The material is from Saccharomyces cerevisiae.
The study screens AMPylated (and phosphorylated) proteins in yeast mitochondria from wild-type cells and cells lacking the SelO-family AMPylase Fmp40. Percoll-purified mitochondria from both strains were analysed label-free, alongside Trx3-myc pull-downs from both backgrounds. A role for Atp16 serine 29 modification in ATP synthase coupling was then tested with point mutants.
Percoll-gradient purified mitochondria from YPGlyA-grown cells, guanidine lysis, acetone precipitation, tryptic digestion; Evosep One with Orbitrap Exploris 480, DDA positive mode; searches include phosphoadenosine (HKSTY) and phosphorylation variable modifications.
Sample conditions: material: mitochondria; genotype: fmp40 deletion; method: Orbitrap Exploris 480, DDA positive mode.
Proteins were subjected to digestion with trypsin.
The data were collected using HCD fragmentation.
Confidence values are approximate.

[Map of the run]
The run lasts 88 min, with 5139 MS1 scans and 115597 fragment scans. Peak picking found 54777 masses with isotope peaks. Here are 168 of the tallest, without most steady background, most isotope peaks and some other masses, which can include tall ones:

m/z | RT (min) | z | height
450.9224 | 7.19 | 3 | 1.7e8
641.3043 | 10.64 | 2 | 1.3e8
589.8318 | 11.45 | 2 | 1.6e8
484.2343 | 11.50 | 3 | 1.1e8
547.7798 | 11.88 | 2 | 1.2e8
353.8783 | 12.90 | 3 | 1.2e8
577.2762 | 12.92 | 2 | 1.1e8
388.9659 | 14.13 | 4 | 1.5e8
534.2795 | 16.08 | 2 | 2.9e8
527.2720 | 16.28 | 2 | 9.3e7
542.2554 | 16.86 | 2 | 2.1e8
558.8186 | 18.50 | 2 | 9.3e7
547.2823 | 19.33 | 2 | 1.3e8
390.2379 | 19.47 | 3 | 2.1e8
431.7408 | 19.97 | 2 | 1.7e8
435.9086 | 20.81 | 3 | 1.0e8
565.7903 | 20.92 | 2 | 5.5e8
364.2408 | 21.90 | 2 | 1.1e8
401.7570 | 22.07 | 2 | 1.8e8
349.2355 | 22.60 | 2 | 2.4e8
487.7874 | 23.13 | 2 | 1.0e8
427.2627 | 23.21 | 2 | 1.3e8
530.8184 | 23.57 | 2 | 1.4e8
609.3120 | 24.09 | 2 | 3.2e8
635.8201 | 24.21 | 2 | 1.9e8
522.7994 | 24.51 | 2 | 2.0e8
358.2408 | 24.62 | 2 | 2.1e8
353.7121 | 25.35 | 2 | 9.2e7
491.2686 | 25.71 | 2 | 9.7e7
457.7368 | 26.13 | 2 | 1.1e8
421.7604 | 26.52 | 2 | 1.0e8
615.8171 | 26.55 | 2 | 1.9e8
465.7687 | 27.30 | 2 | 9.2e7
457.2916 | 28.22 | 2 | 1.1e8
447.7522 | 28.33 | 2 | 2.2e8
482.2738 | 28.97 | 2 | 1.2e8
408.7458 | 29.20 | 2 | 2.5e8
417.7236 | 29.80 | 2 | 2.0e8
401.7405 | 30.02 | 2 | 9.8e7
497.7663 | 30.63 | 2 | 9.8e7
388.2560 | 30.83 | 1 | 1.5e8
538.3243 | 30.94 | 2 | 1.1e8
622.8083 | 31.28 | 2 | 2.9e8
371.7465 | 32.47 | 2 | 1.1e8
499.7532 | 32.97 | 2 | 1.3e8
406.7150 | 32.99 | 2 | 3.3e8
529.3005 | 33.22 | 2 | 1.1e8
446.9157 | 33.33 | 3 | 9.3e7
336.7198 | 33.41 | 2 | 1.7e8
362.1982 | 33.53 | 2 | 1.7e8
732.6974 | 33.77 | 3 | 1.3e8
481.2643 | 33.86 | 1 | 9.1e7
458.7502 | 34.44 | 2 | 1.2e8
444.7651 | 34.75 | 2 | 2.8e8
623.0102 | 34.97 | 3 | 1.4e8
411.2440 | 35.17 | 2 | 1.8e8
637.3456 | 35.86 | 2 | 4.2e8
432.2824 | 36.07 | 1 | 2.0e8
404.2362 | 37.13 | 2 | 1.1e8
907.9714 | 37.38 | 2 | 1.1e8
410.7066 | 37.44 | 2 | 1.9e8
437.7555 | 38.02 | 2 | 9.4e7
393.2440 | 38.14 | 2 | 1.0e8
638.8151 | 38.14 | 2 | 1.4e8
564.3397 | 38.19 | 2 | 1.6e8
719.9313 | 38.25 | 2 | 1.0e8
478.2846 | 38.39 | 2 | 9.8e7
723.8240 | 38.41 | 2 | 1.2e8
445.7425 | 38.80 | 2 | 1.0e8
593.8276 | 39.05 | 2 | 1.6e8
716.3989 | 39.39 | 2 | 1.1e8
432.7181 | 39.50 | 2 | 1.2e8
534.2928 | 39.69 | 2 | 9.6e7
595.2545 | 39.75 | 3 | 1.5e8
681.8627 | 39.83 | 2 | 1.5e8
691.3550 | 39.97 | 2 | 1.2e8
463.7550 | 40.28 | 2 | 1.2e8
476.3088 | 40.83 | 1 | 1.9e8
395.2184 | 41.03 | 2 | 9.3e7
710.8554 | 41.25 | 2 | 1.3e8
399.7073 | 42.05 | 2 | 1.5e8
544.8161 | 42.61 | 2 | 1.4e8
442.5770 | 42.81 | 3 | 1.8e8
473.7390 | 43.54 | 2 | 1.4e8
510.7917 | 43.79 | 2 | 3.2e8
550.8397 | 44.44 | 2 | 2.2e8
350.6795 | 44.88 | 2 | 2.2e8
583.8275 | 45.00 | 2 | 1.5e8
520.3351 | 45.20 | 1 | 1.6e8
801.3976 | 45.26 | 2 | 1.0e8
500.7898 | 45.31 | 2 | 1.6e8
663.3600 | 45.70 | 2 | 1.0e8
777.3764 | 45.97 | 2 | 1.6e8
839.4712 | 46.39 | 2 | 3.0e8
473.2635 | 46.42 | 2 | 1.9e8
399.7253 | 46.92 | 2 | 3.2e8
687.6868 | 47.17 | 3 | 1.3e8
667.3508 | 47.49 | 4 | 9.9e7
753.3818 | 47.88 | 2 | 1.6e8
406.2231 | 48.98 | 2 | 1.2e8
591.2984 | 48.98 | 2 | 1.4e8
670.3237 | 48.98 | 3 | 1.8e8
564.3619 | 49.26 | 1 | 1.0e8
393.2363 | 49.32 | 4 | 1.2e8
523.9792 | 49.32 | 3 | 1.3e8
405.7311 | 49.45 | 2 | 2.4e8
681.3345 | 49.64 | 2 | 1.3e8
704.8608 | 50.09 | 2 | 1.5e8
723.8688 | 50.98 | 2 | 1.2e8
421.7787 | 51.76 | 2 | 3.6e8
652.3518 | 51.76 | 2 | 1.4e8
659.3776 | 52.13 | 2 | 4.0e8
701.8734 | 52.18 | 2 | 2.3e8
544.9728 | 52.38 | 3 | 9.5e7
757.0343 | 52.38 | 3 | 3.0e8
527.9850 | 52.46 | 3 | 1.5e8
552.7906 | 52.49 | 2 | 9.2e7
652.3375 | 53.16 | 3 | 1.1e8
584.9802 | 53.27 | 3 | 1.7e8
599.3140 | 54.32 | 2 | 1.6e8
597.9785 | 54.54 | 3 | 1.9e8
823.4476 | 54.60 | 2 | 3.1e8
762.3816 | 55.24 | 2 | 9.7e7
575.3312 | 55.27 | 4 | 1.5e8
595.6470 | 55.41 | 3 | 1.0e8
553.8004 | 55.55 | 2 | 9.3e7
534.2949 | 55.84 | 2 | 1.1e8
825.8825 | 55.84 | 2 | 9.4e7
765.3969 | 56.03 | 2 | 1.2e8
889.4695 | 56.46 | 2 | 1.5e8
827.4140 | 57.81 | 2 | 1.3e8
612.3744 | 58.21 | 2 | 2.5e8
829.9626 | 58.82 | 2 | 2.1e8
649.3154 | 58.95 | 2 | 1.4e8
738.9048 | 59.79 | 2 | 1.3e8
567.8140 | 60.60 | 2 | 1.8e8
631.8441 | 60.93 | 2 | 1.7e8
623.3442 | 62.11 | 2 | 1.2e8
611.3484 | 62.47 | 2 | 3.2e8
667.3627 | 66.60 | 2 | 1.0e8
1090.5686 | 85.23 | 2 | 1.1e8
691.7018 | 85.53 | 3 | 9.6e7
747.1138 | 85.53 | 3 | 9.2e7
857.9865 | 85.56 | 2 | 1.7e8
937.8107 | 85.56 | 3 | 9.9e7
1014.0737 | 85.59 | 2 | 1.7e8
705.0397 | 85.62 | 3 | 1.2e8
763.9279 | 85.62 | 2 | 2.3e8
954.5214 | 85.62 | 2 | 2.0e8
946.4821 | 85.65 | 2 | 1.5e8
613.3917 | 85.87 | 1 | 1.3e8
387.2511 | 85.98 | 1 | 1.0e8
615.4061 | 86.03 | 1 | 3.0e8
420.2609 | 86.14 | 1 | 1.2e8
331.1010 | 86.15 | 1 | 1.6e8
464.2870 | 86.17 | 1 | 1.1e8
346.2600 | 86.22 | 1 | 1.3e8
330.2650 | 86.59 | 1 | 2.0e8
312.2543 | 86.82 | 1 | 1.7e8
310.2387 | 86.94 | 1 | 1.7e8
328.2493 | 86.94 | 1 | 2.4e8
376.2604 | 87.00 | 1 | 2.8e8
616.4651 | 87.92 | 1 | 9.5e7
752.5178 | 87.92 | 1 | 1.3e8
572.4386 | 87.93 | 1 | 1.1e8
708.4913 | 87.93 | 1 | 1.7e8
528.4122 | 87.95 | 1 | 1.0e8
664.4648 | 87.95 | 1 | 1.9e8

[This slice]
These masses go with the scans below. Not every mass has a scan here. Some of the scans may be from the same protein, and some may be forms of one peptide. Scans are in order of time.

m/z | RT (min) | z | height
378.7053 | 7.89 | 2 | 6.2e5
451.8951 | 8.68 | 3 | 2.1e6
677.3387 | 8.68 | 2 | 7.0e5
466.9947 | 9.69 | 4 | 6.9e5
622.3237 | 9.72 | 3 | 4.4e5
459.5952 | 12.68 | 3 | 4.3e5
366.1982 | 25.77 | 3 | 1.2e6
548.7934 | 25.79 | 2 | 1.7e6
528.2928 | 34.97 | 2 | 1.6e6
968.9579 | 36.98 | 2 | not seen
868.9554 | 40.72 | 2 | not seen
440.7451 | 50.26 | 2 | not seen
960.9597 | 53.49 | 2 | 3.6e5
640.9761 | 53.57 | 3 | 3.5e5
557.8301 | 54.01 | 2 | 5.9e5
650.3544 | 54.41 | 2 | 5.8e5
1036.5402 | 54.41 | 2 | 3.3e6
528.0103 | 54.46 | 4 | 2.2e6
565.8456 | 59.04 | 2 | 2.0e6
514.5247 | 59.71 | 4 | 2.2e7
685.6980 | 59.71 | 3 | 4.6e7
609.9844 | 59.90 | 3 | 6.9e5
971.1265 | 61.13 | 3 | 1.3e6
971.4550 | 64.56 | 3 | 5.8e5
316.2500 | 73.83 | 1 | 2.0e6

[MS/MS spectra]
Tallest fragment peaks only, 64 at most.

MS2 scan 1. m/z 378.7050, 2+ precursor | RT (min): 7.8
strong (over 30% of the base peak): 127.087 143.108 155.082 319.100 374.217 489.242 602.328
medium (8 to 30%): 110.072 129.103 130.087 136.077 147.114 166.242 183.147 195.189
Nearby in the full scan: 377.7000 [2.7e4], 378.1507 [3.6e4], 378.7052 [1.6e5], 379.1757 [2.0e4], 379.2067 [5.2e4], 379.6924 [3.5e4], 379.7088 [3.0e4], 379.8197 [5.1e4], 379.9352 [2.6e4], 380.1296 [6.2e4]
Leading candidate: GPIDAAGR - 90%
Annotated peaks: 489.242 -> y5, 127.087 -> a2, 155.082 -> b2, 602.328 -> y6, 374.217 -> y4

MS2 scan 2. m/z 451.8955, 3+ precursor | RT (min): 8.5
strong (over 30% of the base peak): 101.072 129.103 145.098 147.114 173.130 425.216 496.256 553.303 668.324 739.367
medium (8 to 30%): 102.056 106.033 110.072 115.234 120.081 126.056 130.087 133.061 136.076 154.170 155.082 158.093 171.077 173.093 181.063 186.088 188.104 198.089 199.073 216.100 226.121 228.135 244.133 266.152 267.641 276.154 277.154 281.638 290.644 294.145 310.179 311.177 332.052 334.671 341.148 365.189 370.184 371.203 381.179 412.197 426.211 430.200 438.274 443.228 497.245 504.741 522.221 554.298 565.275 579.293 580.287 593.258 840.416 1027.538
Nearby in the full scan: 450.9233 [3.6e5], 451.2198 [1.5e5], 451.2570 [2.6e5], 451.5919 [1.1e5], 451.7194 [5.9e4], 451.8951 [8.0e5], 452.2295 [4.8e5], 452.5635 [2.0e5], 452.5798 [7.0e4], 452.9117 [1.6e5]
Leading candidate: QSLNATAN(+0.98)DKYK - 99%
Annotated peaks: 129.103 -> y1-H2O, 668.324 -> y5, 739.367 -> y6, 553.303 -> y4, 496.256 -> b5-H2O, 425.216 -> b4-H2O, 145.098 -> AT-CO internal, 101.072 -> a1, 147.114 -> y1, 497.245 -> b5-NH3, 130.087 -> y1-NH3, 310.179 -> y2, 277.154 -> y4^2, 840.416 -> y7, 136.076 -> imm(Y), 522.221 -> N(+0.98)DKY internal, 158.093 -> NA-CO internal, 438.274 -> y3, 173.093 -> AT internal, 311.177 -> b3-H2O, 443.228 -> b4, 186.088 -> NA internal, 188.104 -> a2, 199.073 -> b2-NH3, 334.671 -> y5^2, 198.089 -> b2-H2O, 216.100 -> b2, 504.741 -> y9-NH3^2, 155.082 -> AT-H2O internal, 228.135 -> LN internal, 370.184 -> y6^2, 244.133 -> DK internal, 412.197 -> y7-NH3^2, 430.200 -> AN(+0.98)DK internal

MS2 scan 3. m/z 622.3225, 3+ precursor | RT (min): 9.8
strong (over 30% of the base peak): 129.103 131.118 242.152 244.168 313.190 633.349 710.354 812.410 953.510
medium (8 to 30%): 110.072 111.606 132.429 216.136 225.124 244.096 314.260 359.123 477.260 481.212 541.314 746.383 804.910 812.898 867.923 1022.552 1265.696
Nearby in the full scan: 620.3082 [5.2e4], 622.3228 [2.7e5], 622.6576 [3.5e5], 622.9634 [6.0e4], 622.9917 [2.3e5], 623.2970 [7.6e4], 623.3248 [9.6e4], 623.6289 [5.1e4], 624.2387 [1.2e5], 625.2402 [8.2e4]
Leading candidate: LQDQDPSKPGYYTKPK - 90%
Annotated peaks: 129.103 -> y1-H2O, 953.510 -> y8, 812.410 -> y14^2, 244.168 -> y2, 633.349 -> y11^2, 242.152 -> b2, 313.190 -> PSK internal, 710.354 -> PGYYTK internal, 244.096 -> QD internal, 867.923 -> y15-NH3^2, 225.124 -> b2-NH3, 477.260 -> y8^2, 1265.696 -> y11, 481.212 -> PGYY internal, 359.123 -> DQD internal, 216.136 -> SK internal, 746.383 -> y13-NH3^2, 541.314 -> y9^2

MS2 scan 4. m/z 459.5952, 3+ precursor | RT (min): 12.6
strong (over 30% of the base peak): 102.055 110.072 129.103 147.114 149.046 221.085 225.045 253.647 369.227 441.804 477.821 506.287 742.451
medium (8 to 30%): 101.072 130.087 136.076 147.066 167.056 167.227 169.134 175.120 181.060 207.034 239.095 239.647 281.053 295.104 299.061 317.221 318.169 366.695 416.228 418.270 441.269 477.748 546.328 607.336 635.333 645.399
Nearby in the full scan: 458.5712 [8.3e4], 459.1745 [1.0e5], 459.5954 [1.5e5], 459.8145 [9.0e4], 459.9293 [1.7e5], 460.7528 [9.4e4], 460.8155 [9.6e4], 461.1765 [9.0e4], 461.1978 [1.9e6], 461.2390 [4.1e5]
Leading candidate: (+26.02)-RSVHEPVQTGLK - 80%
Annotated peaks: 110.072 -> imm(H), 129.103 -> y1-H2O, 147.114 -> y1, 742.451 -> y7, 506.287 -> b4, 369.227 -> b3, 253.647 -> b4^2, 102.055 -> imm(E), 130.087 -> y1-NH3, 635.333 -> b5, 318.169 -> b5^2, 101.072 -> imm(Q), 546.328 -> y5, 366.695 -> b6^2, 645.399 -> y6, 317.221 -> y3, 418.270 -> y4, 607.336 -> a5, 416.228 -> b7^2

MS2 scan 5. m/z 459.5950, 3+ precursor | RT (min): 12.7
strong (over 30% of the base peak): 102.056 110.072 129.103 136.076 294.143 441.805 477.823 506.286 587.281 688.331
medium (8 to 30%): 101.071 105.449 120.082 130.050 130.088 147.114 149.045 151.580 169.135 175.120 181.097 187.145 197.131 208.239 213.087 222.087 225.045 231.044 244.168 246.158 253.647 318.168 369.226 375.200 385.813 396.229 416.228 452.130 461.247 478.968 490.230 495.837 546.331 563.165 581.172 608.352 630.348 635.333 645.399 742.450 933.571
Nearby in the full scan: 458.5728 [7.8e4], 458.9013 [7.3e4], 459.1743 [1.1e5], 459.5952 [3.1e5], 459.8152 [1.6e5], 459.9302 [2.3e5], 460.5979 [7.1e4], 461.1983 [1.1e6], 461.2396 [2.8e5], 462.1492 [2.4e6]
Leading candidate: (+26.02)-RSVHEPVQTGLK - 70%
Annotated peaks: 110.072 -> imm(H), 129.103 -> y1-H2O, 102.056 -> imm(E), 506.286 -> b4, 253.647 -> b4^2, 369.226 -> b3, 147.114 -> y1, 318.168 -> b5^2, 742.450 -> y7, 130.088 -> y1-NH3, 635.333 -> b5, 101.071 -> imm(Q), 546.331 -> y5, 416.228 -> b7^2, 645.399 -> y6

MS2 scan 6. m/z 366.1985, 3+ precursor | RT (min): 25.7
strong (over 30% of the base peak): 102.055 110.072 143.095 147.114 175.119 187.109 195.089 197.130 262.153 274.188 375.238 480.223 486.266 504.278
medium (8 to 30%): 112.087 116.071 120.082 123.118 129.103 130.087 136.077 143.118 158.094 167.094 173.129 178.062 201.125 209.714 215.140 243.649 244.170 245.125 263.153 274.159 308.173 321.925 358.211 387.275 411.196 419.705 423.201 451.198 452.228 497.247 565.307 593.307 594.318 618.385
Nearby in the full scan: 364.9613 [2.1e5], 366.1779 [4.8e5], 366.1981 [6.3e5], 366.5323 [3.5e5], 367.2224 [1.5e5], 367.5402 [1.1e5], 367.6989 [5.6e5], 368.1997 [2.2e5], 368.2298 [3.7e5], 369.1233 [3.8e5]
Leading candidate: GHLDGIELSR - 99%
Annotated peaks: 504.278 -> y4, 375.238 -> y3, 195.089 -> b2, 102.055 -> imm(E), 262.153 -> y2, 480.223 -> b5, 175.119 -> y1, 486.266 -> y4-H2O, 110.072 -> imm(H), 593.307 -> b6, 308.173 -> b3, 245.125 -> y2-NH3, 167.094 -> a2, 452.228 -> a5, 158.094 -> y1-NH3, 201.125 -> LS internal, 358.211 -> y3-NH3, 173.129 -> LS-CO internal, 423.201 -> b4, 112.087 -> imm(R-NH3)

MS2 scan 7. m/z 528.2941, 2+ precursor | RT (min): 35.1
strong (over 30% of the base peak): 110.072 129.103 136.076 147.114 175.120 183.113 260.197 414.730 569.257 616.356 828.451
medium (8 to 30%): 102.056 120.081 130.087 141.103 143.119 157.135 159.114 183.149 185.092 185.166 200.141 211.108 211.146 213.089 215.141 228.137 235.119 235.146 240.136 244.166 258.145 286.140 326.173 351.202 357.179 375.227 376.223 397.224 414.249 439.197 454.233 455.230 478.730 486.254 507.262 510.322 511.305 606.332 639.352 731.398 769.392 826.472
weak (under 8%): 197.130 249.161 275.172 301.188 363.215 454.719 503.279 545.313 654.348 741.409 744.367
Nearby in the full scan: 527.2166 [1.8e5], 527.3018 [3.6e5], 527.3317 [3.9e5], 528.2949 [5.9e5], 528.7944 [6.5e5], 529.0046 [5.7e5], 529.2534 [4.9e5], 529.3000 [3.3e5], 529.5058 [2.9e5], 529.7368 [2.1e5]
Leading candidate: LNPDLQDLK - 99%
Annotated peaks: 828.451 -> y7, 129.103 -> y1-H2O, 569.257 -> PDLQD internal, 147.114 -> y1, 260.197 -> y2, 414.730 -> y7^2, 731.398 -> y6, 211.108 -> b2-NH3, 228.137 -> b2, 130.087 -> y1-NH3, 200.141 -> a2, 326.173 -> PDL internal, 357.179 -> DLQ internal, 454.233 -> PDLQ internal, 486.254 -> y4-NH3, 375.227 -> y3, 503.279 -> y4
Probably mixed in: DGLYVMTQK, 2+, precursor 527.77. Ions: 275.172 -> y2, 286.140 -> b3, 376.223 -> y3, 507.262 -> y4, 606.332 -> y5, 769.392 -> y6

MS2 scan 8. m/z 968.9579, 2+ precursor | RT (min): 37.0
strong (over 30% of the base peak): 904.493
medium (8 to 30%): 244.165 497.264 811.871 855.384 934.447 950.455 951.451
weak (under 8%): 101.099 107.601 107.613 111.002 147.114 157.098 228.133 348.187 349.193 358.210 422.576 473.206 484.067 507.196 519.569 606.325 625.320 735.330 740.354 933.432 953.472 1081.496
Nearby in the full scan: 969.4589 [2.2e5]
Leading candidate: INSPSEEVM(+15.99)QEAFTNPK - 99%
Annotated peaks: 855.384 -> y15^2, 811.871 -> y14^2, 934.447 -> y8, 244.165 -> y2, 606.325 -> y5, 1081.496 -> y9, 358.210 -> y3, 228.133 -> b2, 147.114 -> y1

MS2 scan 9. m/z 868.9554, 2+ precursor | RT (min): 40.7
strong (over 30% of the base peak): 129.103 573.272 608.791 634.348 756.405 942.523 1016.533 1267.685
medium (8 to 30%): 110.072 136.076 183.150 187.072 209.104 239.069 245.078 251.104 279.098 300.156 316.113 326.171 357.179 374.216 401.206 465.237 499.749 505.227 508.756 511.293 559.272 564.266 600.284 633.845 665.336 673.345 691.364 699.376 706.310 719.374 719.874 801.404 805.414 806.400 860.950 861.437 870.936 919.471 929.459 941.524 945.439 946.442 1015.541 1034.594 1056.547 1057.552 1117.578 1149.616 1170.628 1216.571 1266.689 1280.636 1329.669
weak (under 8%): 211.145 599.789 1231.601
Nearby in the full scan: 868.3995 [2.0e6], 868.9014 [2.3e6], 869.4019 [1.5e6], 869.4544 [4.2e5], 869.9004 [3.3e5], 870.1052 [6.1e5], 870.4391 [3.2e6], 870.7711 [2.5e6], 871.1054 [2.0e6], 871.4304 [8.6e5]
Leading candidate: DALGNPIDGKGPIDAAGR - 99%
Annotated peaks: 756.405 -> y8, 941.524 -> y10, 374.216 -> y4, 1266.689 -> y13, 633.845 -> y13^2, 1056.547 -> y11, 1117.578 -> b12-H2O, 699.376 -> y7, 719.874 -> y15^2 iso1, 187.072 -> b2, 673.345 -> b14-H2O^2, 357.179 -> b4, 300.156 -> b3, 719.374 -> y15^2

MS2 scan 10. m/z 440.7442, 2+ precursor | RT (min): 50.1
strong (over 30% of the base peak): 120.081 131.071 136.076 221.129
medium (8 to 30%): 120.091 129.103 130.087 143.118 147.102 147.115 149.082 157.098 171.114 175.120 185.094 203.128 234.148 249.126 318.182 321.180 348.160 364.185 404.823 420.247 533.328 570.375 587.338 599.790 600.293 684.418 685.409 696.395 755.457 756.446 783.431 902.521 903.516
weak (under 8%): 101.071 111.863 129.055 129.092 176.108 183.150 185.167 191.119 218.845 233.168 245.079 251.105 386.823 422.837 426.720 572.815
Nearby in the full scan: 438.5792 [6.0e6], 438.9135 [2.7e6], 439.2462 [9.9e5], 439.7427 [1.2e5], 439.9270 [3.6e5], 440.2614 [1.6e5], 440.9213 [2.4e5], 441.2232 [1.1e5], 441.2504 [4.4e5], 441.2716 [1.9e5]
Leading candidate: PSYIVSSK - 99%
Annotated peaks: 136.076 -> imm(Y), 147.115 -> y1, 129.103 -> y1-H2O, 783.431 -> y7, 321.180 -> y3, 157.098 -> a2, 420.247 -> y4, 130.087 -> y1-NH3, 185.094 -> b2, 696.395 -> y6, 234.148 -> y2, 533.328 -> y5, 348.160 -> b3

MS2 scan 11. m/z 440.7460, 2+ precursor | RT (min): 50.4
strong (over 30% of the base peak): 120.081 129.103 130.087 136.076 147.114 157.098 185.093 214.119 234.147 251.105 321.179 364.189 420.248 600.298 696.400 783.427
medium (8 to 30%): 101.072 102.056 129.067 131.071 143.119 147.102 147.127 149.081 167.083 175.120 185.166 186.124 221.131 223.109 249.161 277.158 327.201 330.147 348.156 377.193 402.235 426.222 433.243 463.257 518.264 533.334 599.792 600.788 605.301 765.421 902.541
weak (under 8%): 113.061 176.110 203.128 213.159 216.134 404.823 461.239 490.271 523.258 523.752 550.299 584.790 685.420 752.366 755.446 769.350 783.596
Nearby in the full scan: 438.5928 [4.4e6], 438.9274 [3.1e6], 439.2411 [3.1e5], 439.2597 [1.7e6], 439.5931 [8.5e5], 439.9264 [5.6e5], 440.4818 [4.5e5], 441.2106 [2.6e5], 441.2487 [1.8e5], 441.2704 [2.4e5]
Same precursor as scan 10 and at about the same time. Shared peaks include scan 10's b3, y1, y2, y3, y4, y5, y6 and y7.
Leading candidate: PSYIVSSK - 99%
Annotated peaks: 321.179 -> y3, 783.427 -> y7, 157.098 -> a2, 136.076 -> imm(Y), 420.248 -> y4, 129.103 -> y1-H2O, 185.093 -> b2, 147.114 -> y1, 234.147 -> y2, 696.400 -> y6, 364.189 -> SYI internal, 130.087 -> y1-NH3, 251.105 -> SY internal, 533.334 -> y5, 348.156 -> b3, 249.161 -> YI-CO internal, 185.166 -> IV-CO internal, 167.083 -> b2-H2O, 277.158 -> YI internal, 330.147 -> b3-H2O, 223.109 -> SY-CO internal, 402.235 -> y4-H2O, 765.421 -> y7-H2O, 463.257 -> SYIV internal, 461.239 -> b4, 213.159 -> IV internal, 216.134 -> y2-H2O

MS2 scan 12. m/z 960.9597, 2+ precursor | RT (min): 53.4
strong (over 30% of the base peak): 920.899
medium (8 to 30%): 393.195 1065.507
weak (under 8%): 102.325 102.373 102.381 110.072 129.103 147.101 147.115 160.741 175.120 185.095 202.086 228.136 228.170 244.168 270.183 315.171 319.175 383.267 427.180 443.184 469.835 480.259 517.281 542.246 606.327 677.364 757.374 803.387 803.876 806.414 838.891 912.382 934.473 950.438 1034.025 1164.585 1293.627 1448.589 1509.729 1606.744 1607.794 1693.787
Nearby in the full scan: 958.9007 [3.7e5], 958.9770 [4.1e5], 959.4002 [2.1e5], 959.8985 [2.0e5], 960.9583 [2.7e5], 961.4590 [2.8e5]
Relative to scan 8, this peptide measures about 16.00 Da lighter. Recurring here: that scan's b2, y1, y2 and y5. Shifted by that mass, divided by the ion's charge: that scan's y9 to 1065.507, y14^2 to 803.876.
Leading candidate: INSPSEEVMQEAFTNPK - 99%
Annotated peaks: 1065.507 -> y9, 1164.585 -> y10, 244.168 -> y2, 228.136 -> b2, 677.364 -> y6, 934.473 -> y8, 1293.627 -> y11, 1509.729 -> y13, 606.327 -> y5, 542.246 -> PSEEV internal, 443.184 -> PSEE internal, 147.115 -> y1, 806.414 -> y7, 1606.744 -> y14, 838.891 -> y15-NH3^2, 129.103 -> y1-H2O, 803.876 -> y14^2, 1693.787 -> y15, 315.171 -> b3

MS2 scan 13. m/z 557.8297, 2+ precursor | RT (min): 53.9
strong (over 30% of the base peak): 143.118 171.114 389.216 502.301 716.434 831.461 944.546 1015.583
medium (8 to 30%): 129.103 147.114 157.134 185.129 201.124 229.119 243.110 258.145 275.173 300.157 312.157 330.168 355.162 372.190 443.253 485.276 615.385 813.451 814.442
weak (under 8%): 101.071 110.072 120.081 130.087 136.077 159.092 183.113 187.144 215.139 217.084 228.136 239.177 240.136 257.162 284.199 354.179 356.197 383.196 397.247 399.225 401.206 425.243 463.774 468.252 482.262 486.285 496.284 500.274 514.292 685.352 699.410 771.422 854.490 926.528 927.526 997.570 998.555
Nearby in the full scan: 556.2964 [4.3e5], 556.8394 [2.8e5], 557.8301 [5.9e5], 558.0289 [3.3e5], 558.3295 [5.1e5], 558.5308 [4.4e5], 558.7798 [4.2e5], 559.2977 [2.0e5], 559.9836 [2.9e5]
Leading candidate: VALDTILNQK - 99%
Annotated peaks: 143.118 -> a2, 171.114 -> b2, 831.461 -> y7, 944.546 -> y8, 502.301 -> y4, 389.216 -> y3, 716.434 -> y6, 1015.583 -> y9, 201.124 -> LD-CO internal, 330.168 -> LDT internal, 615.385 -> y5, 157.134 -> AL-CO internal, 312.157 -> LDT-H2O internal, 372.190 -> y3-NH3, 129.103 -> y1-H2O, 229.119 -> LD internal, 275.173 -> y2, 813.451 -> y7-H2O, 814.442 -> y7-NH3, 258.145 -> y2-NH3, 443.253 -> LDTI internal, 485.276 -> y4-NH3, 243.110 -> NQ internal, 147.114 -> y1, 185.129 -> AL internal, 300.157 -> ALD internal, 927.526 -> y8-NH3, 926.528 -> y8-H2O, 130.087 -> y1-NH3, 215.139 -> TI internal, 257.162 -> y2-H2O, 217.084 -> DT internal, 356.197 -> LNQ internal, 187.144 -> TI-CO internal, 284.199 -> b3, 401.206 -> ALDT internal, 998.555 -> y9-NH3, 399.225 -> b4, 101.071 -> imm(Q), 699.410 -> y6-NH3, 997.570 -> y9-H2O, 500.274 -> b5, 482.262 -> b5-H2O, 228.136 -> LN internal, 463.774 -> y8-H2O^2

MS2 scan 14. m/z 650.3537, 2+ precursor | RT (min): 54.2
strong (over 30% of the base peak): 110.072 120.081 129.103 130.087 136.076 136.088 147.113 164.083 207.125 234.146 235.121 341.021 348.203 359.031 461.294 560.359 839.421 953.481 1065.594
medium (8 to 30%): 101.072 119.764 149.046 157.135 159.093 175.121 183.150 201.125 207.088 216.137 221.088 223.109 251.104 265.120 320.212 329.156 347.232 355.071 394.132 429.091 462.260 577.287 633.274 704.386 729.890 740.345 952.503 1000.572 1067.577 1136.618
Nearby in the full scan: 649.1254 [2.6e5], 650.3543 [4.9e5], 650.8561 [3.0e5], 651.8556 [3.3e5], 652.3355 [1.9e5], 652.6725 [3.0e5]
Leading candidate: (+26.02)-HALIVYDDLSK - 90%
Annotated peaks: 235.121 -> b2, 953.481 -> b8, 129.103 -> y1-H2O, 348.203 -> b3, 164.083 -> b1, 234.146 -> y2, 147.113 -> y1, 560.359 -> b5, 136.076 -> imm(Y), 110.072 -> imm(H), 461.294 -> b4, 136.088 -> a1, 839.421 -> y7, 1065.594 -> y9, 207.125 -> a2, 130.087 -> y1-NH3, 320.212 -> a3, 952.503 -> y8, 740.345 -> y6, 347.232 -> y3, 577.287 -> y5, 462.260 -> y4, 216.137 -> y2-H2O, 201.125 -> LS internal, 1136.618 -> y10

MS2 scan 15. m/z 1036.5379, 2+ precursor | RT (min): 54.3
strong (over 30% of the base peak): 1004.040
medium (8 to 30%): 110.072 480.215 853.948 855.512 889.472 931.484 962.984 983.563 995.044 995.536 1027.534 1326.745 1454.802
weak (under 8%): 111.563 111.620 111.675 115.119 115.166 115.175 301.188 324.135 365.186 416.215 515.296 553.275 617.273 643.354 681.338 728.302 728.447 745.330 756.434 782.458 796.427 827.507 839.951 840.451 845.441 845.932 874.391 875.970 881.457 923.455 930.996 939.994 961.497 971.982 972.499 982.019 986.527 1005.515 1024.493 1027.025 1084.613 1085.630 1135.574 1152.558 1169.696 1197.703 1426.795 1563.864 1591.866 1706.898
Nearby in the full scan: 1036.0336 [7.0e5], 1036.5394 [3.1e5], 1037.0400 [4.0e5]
Leading candidate: RSTVAQLVQTLEQHDAM(+15.99)K with an M+1 precursor - 99%
Annotated peaks: 1004.040 -> parent-CH4SO^2, 853.948 -> b15^2, 889.472 -> b16^2, 1027.534 -> parent-NH3^2, 1454.802 -> b13, 855.512 -> b8, 1326.745 -> b12, 983.563 -> b9, 110.072 -> imm(H), 480.215 -> y4, 962.984 -> b17^2, 1027.025 -> parent-H2O^2, 1591.866 -> b14, 617.273 -> y5, 365.186 -> y3, 1197.703 -> b11, 1706.898 -> b15, 553.275 -> y5-CH4SO, 416.215 -> y4-CH4SO, 796.427 -> b14^2, 845.441 -> b15-NH3^2, 515.296 -> b5, 643.354 -> b6, 1084.613 -> b10, 756.434 -> b7, 728.447 -> a7, 681.338 -> y6-CH4SO, 923.455 -> y8-CH4SO, 301.188 -> y3-CH4SO, 1563.864 -> a14, 745.330 -> y6, 728.302 -> y6-NH3

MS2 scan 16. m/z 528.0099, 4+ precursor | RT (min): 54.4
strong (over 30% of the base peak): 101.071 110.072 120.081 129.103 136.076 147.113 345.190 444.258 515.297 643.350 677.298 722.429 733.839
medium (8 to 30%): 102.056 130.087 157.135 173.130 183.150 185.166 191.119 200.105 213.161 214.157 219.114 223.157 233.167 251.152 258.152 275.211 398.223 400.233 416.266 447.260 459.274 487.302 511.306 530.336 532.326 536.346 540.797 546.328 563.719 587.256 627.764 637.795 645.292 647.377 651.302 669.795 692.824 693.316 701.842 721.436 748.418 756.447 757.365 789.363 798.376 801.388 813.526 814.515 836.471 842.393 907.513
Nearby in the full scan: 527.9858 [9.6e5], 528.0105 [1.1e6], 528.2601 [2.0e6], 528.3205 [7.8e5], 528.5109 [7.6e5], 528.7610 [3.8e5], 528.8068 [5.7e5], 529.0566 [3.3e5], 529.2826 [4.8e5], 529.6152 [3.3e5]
Leading candidate: RSTVAQLVQTLEQHDAM(+15.99)K with a calcium ion in place of two protons (+37.947 Da) (unlocalised) - 40%
Annotated peaks: 444.258 -> b4, 345.190 -> b3, 515.297 -> b5, 129.103 -> y1-H2O, 101.071 -> imm(Q), 643.350 -> b6, 147.113 -> y1, 733.839 -> y12^2, 110.072 -> imm(H), 677.298 -> y11^2, 701.842 -> y12-CH4SO^2, 130.087 -> y1-NH3, 416.266 -> a4, 789.363 -> y13-NH3^2, 756.447 -> b7, 258.152 -> b5^2, 627.764 -> y10^2, 487.302 -> a5

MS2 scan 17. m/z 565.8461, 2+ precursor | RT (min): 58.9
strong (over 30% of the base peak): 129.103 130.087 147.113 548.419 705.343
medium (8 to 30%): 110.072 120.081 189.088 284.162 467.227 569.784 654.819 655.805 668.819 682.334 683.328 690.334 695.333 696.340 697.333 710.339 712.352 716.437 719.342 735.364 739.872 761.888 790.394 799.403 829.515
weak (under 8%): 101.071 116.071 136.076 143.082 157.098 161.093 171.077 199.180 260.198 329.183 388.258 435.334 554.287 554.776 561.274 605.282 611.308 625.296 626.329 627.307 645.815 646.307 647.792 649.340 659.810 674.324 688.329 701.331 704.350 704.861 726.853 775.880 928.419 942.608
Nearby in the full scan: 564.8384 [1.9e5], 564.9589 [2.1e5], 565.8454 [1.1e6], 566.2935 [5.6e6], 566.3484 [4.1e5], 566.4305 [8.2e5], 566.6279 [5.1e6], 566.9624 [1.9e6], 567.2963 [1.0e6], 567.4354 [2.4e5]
Leading candidate: STLINTLLQK - 98%
Annotated peaks: 130.087 -> y1-NH3, 147.113 -> y1, 129.103 -> y1-H2O, 284.162 -> b3-H2O, 716.437 -> y6, 829.515 -> y7, 189.088 -> b2, 161.093 -> a2, 329.183 -> INT internal, 171.077 -> b2-H2O, 942.608 -> y8, 101.071 -> imm(Q), 388.258 -> y3

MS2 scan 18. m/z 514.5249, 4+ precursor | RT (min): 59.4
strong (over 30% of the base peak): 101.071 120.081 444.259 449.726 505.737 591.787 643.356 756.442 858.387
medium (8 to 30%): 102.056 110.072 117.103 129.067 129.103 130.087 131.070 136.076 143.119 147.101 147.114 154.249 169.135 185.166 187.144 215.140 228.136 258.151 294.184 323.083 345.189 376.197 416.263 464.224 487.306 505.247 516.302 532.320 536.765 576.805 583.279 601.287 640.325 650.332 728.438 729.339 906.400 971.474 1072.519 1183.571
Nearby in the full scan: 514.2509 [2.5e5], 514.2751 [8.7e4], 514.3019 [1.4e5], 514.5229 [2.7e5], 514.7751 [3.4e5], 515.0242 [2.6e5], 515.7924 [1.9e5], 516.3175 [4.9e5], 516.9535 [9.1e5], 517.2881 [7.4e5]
Leading candidate: RSTVAQLVQTLEQHDAMK - 99%
Annotated peaks: 643.356 -> b6, 444.259 -> b4, 101.071 -> imm(Q), 591.787 -> y10-H2O^2, 756.442 -> b7, 858.387 -> y7, 147.114 -> y1, 601.287 -> y5, 1072.519 -> y9, 129.103 -> y1-H2O, 345.189 -> b3, 971.474 -> y8, 583.279 -> y5-H2O, 228.136 -> VQ internal, 187.144 -> TL-CO internal, 131.070 -> y2-NH3^2, 258.151 -> b5^2, 110.072 -> imm(H), 102.056 -> imm(E), 536.765 -> y9^2, 215.140 -> TL internal, 729.339 -> y6, 130.087 -> y1-NH3, 416.263 -> a4, 464.224 -> y4, 650.332 -> y11^2, 1183.571 -> y10-NH3

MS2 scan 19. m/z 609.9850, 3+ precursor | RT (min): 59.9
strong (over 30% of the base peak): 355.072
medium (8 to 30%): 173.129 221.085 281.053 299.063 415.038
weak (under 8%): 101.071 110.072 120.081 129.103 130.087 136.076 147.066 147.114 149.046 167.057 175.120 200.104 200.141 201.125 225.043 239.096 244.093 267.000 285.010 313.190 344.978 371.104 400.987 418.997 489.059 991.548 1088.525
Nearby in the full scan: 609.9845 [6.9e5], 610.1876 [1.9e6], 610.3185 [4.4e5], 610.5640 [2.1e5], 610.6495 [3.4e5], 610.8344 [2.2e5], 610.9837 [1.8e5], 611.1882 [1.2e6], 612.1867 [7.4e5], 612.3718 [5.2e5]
Leading candidate: TVAQLVQTLEQHDAM(+15.99)K - 45%
Annotated peaks: 173.129 -> a2, 201.125 -> b2, 129.103 -> y1-H2O, 147.114 -> y1, 101.071 -> imm(Q), 1088.525 -> y9, 110.072 -> imm(H), 130.087 -> y1-NH3

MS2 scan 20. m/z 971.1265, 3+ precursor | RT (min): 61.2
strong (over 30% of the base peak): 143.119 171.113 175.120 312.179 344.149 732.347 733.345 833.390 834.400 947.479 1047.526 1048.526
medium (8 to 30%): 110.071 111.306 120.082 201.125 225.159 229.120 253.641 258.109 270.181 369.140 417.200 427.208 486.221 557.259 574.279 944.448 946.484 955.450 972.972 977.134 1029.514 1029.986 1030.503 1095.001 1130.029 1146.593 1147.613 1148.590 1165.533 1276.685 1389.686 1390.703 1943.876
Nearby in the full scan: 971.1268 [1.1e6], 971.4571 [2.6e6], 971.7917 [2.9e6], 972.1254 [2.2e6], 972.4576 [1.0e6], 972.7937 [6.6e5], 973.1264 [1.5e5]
Leading candidate: VAVEDAAAENGFSFDNQVTITGTFDHR - 90%
Annotated peaks: 312.179 -> y2, 171.113 -> b2, 833.390 -> y7, 143.119 -> a2, 1047.526 -> y9, 732.347 -> y6, 175.120 -> y1, 344.149 -> VED internal, 270.181 -> b3, 120.082 -> imm(F), 946.484 -> y8, 229.120 -> VE internal, 1030.503 -> y9-NH3, 574.279 -> y4, 258.109 -> DAA internal, 1146.593 -> y10, 1029.514 -> y9-H2O, 427.208 -> y3, 201.125 -> VT internal, 417.200 -> y7^2, 110.071 -> imm(H)

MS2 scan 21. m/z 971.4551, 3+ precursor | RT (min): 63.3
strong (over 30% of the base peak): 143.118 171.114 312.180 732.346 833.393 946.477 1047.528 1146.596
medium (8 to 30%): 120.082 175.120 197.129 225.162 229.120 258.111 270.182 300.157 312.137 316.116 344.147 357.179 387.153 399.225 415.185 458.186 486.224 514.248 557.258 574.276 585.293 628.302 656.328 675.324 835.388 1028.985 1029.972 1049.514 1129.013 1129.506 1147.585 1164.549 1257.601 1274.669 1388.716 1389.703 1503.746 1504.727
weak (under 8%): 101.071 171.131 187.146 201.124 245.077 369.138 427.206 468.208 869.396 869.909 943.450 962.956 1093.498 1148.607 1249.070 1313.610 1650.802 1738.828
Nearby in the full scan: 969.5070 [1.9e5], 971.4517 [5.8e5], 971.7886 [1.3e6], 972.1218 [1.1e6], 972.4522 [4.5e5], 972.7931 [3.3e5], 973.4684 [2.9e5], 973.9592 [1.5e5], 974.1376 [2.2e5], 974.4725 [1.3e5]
Relative to scan 20, this peptide measures about 0.99 Da heavier. Shared peaks include scan 20's y2, y3, y4, y6, y7, y8, y9 and y10.
Leading candidate: VAVEDAAAENGFSFDN(+0.98)QVTITGTFDHR - 65% / VAVEDAAAEN(+0.98)GFSFDNQVTITGTFDHR - 30%
These differ only in where the modification sits.
Annotated peaks, assuming the first: 833.393 -> y7, 171.114 -> b2, 1047.528 -> y9, 312.180 -> y2, 732.346 -> y6, 143.118 -> a2, 1146.596 -> y10, 946.477 -> y8, 175.120 -> y1, 1129.506 -> y20^2 iso1, 415.185 -> AVED internal, 344.147 -> VED internal, 270.182 -> b3, 229.120 -> VE internal, 120.082 -> imm(F), 387.153 -> EDAA internal, 656.328 -> b7, 1028.985 -> y18^2, 258.111 -> DAA internal, 316.116 -> EDA internal, 300.157 -> AVE internal, 399.225 -> b4, 675.324 -> y5, 574.276 -> y4, 1129.013 -> y20^2, 514.248 -> b5, 585.293 -> b6, 245.077 -> ED internal, 101.071 -> imm(Q), 427.206 -> y3, 1738.828 -> y15, 1093.498 -> y19^2, 869.909 -> y15^2, 962.956 -> y17-H2O^2, 201.124 -> VT internal, 943.450 -> y16^2

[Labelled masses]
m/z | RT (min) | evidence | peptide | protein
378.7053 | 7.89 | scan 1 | GPIDAAGR | ATP1
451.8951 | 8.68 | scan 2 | QSLNATAN(+0.98)DKYK | LAT1
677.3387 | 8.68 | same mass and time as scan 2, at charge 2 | QSLNATAN(+0.98)DKYK | LAT1
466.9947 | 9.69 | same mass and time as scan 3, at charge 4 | LQDQDPSKPGYYTKPK | GEP3
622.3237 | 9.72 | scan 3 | LQDQDPSKPGYYTKPK | GEP3
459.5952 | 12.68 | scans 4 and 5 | (+26.02)-RSVHEPVQTGLK (uncertain) | ATP1, if the peptide is right
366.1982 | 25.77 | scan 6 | GHLDGIELSR | ATP1
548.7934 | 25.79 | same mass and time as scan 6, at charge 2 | GHLDGIELSR | ATP1
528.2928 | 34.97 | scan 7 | LNPDLQDLK | GEP3
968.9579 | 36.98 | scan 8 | INSPSEEVM(+15.99)QEAFTNPK | GEP3
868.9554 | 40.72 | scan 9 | DALGNPIDGKGPIDAAGR | ATP1
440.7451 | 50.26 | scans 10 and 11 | PSYIVSSK | LAT1
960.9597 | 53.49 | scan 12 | INSPSEEVMQEAFTNPK | GEP3
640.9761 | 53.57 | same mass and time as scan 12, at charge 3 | INSPSEEVMQEAFTNPK | GEP3
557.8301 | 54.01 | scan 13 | VALDTILNQK | ATP1
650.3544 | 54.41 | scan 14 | (+26.02)-HALIVYDDLSK | ATP1
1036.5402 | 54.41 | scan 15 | RSTVAQLVQTLEQHDAM(+15.99)K with an M+1 precursor | ATP1
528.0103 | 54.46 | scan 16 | RSTVAQLVQTLEQHDAM(+15.99)K + a calcium ion in place of two protons (+37.947 Da) (site open) (only a guess) | ATP1, if the peptide is right
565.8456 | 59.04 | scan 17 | STLINTLLQK | GEP3
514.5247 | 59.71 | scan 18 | RSTVAQLVQTLEQHDAMK | ATP1
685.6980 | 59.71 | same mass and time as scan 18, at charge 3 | RSTVAQLVQTLEQHDAMK | ATP1
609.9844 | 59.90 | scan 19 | TVAQLVQTLEQHDAM(+15.99)K (only a guess) | ATP1, if the peptide is right
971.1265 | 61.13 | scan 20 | VAVEDAAAENGFSFDNQVTITGTFDHR | LAT1
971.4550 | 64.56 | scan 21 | VAVEDAAAENGFSFDN(+0.98)QVTITGTFDHR (site uncertain) | LAT1
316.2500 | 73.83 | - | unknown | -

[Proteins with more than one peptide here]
- Scans 1, 6, 9, 13, 14, 15 and 18: 6 peptides of ATP synthase subunit alpha, mitochondrial (ATP1, P07251). These scans cover residues 146-163, 215-224, 247-264, 300-310 and 488-497 of its 545 residues. Scans 4, 5, 16 and 19 may belong here too.
- Scans 2, 10, 11, 20 and 21: 3 peptides of Dihydrolipoyllysine-residue acetyltransferase component of pyruvate dehydrogenase complex, mitochondrial (LAT1, P12695). These scans cover residues 275-282, 293-304 and 430-456 of its 482 residues.
- Scans 3, 7, 8, 12 and 17: 4 peptides of Genetic interactor of prohibitins 3, mitochondrial (GEP3, Q08622). These scans cover residues 31-46, 53-61, 227-236 and 250-266 of its 556 residues.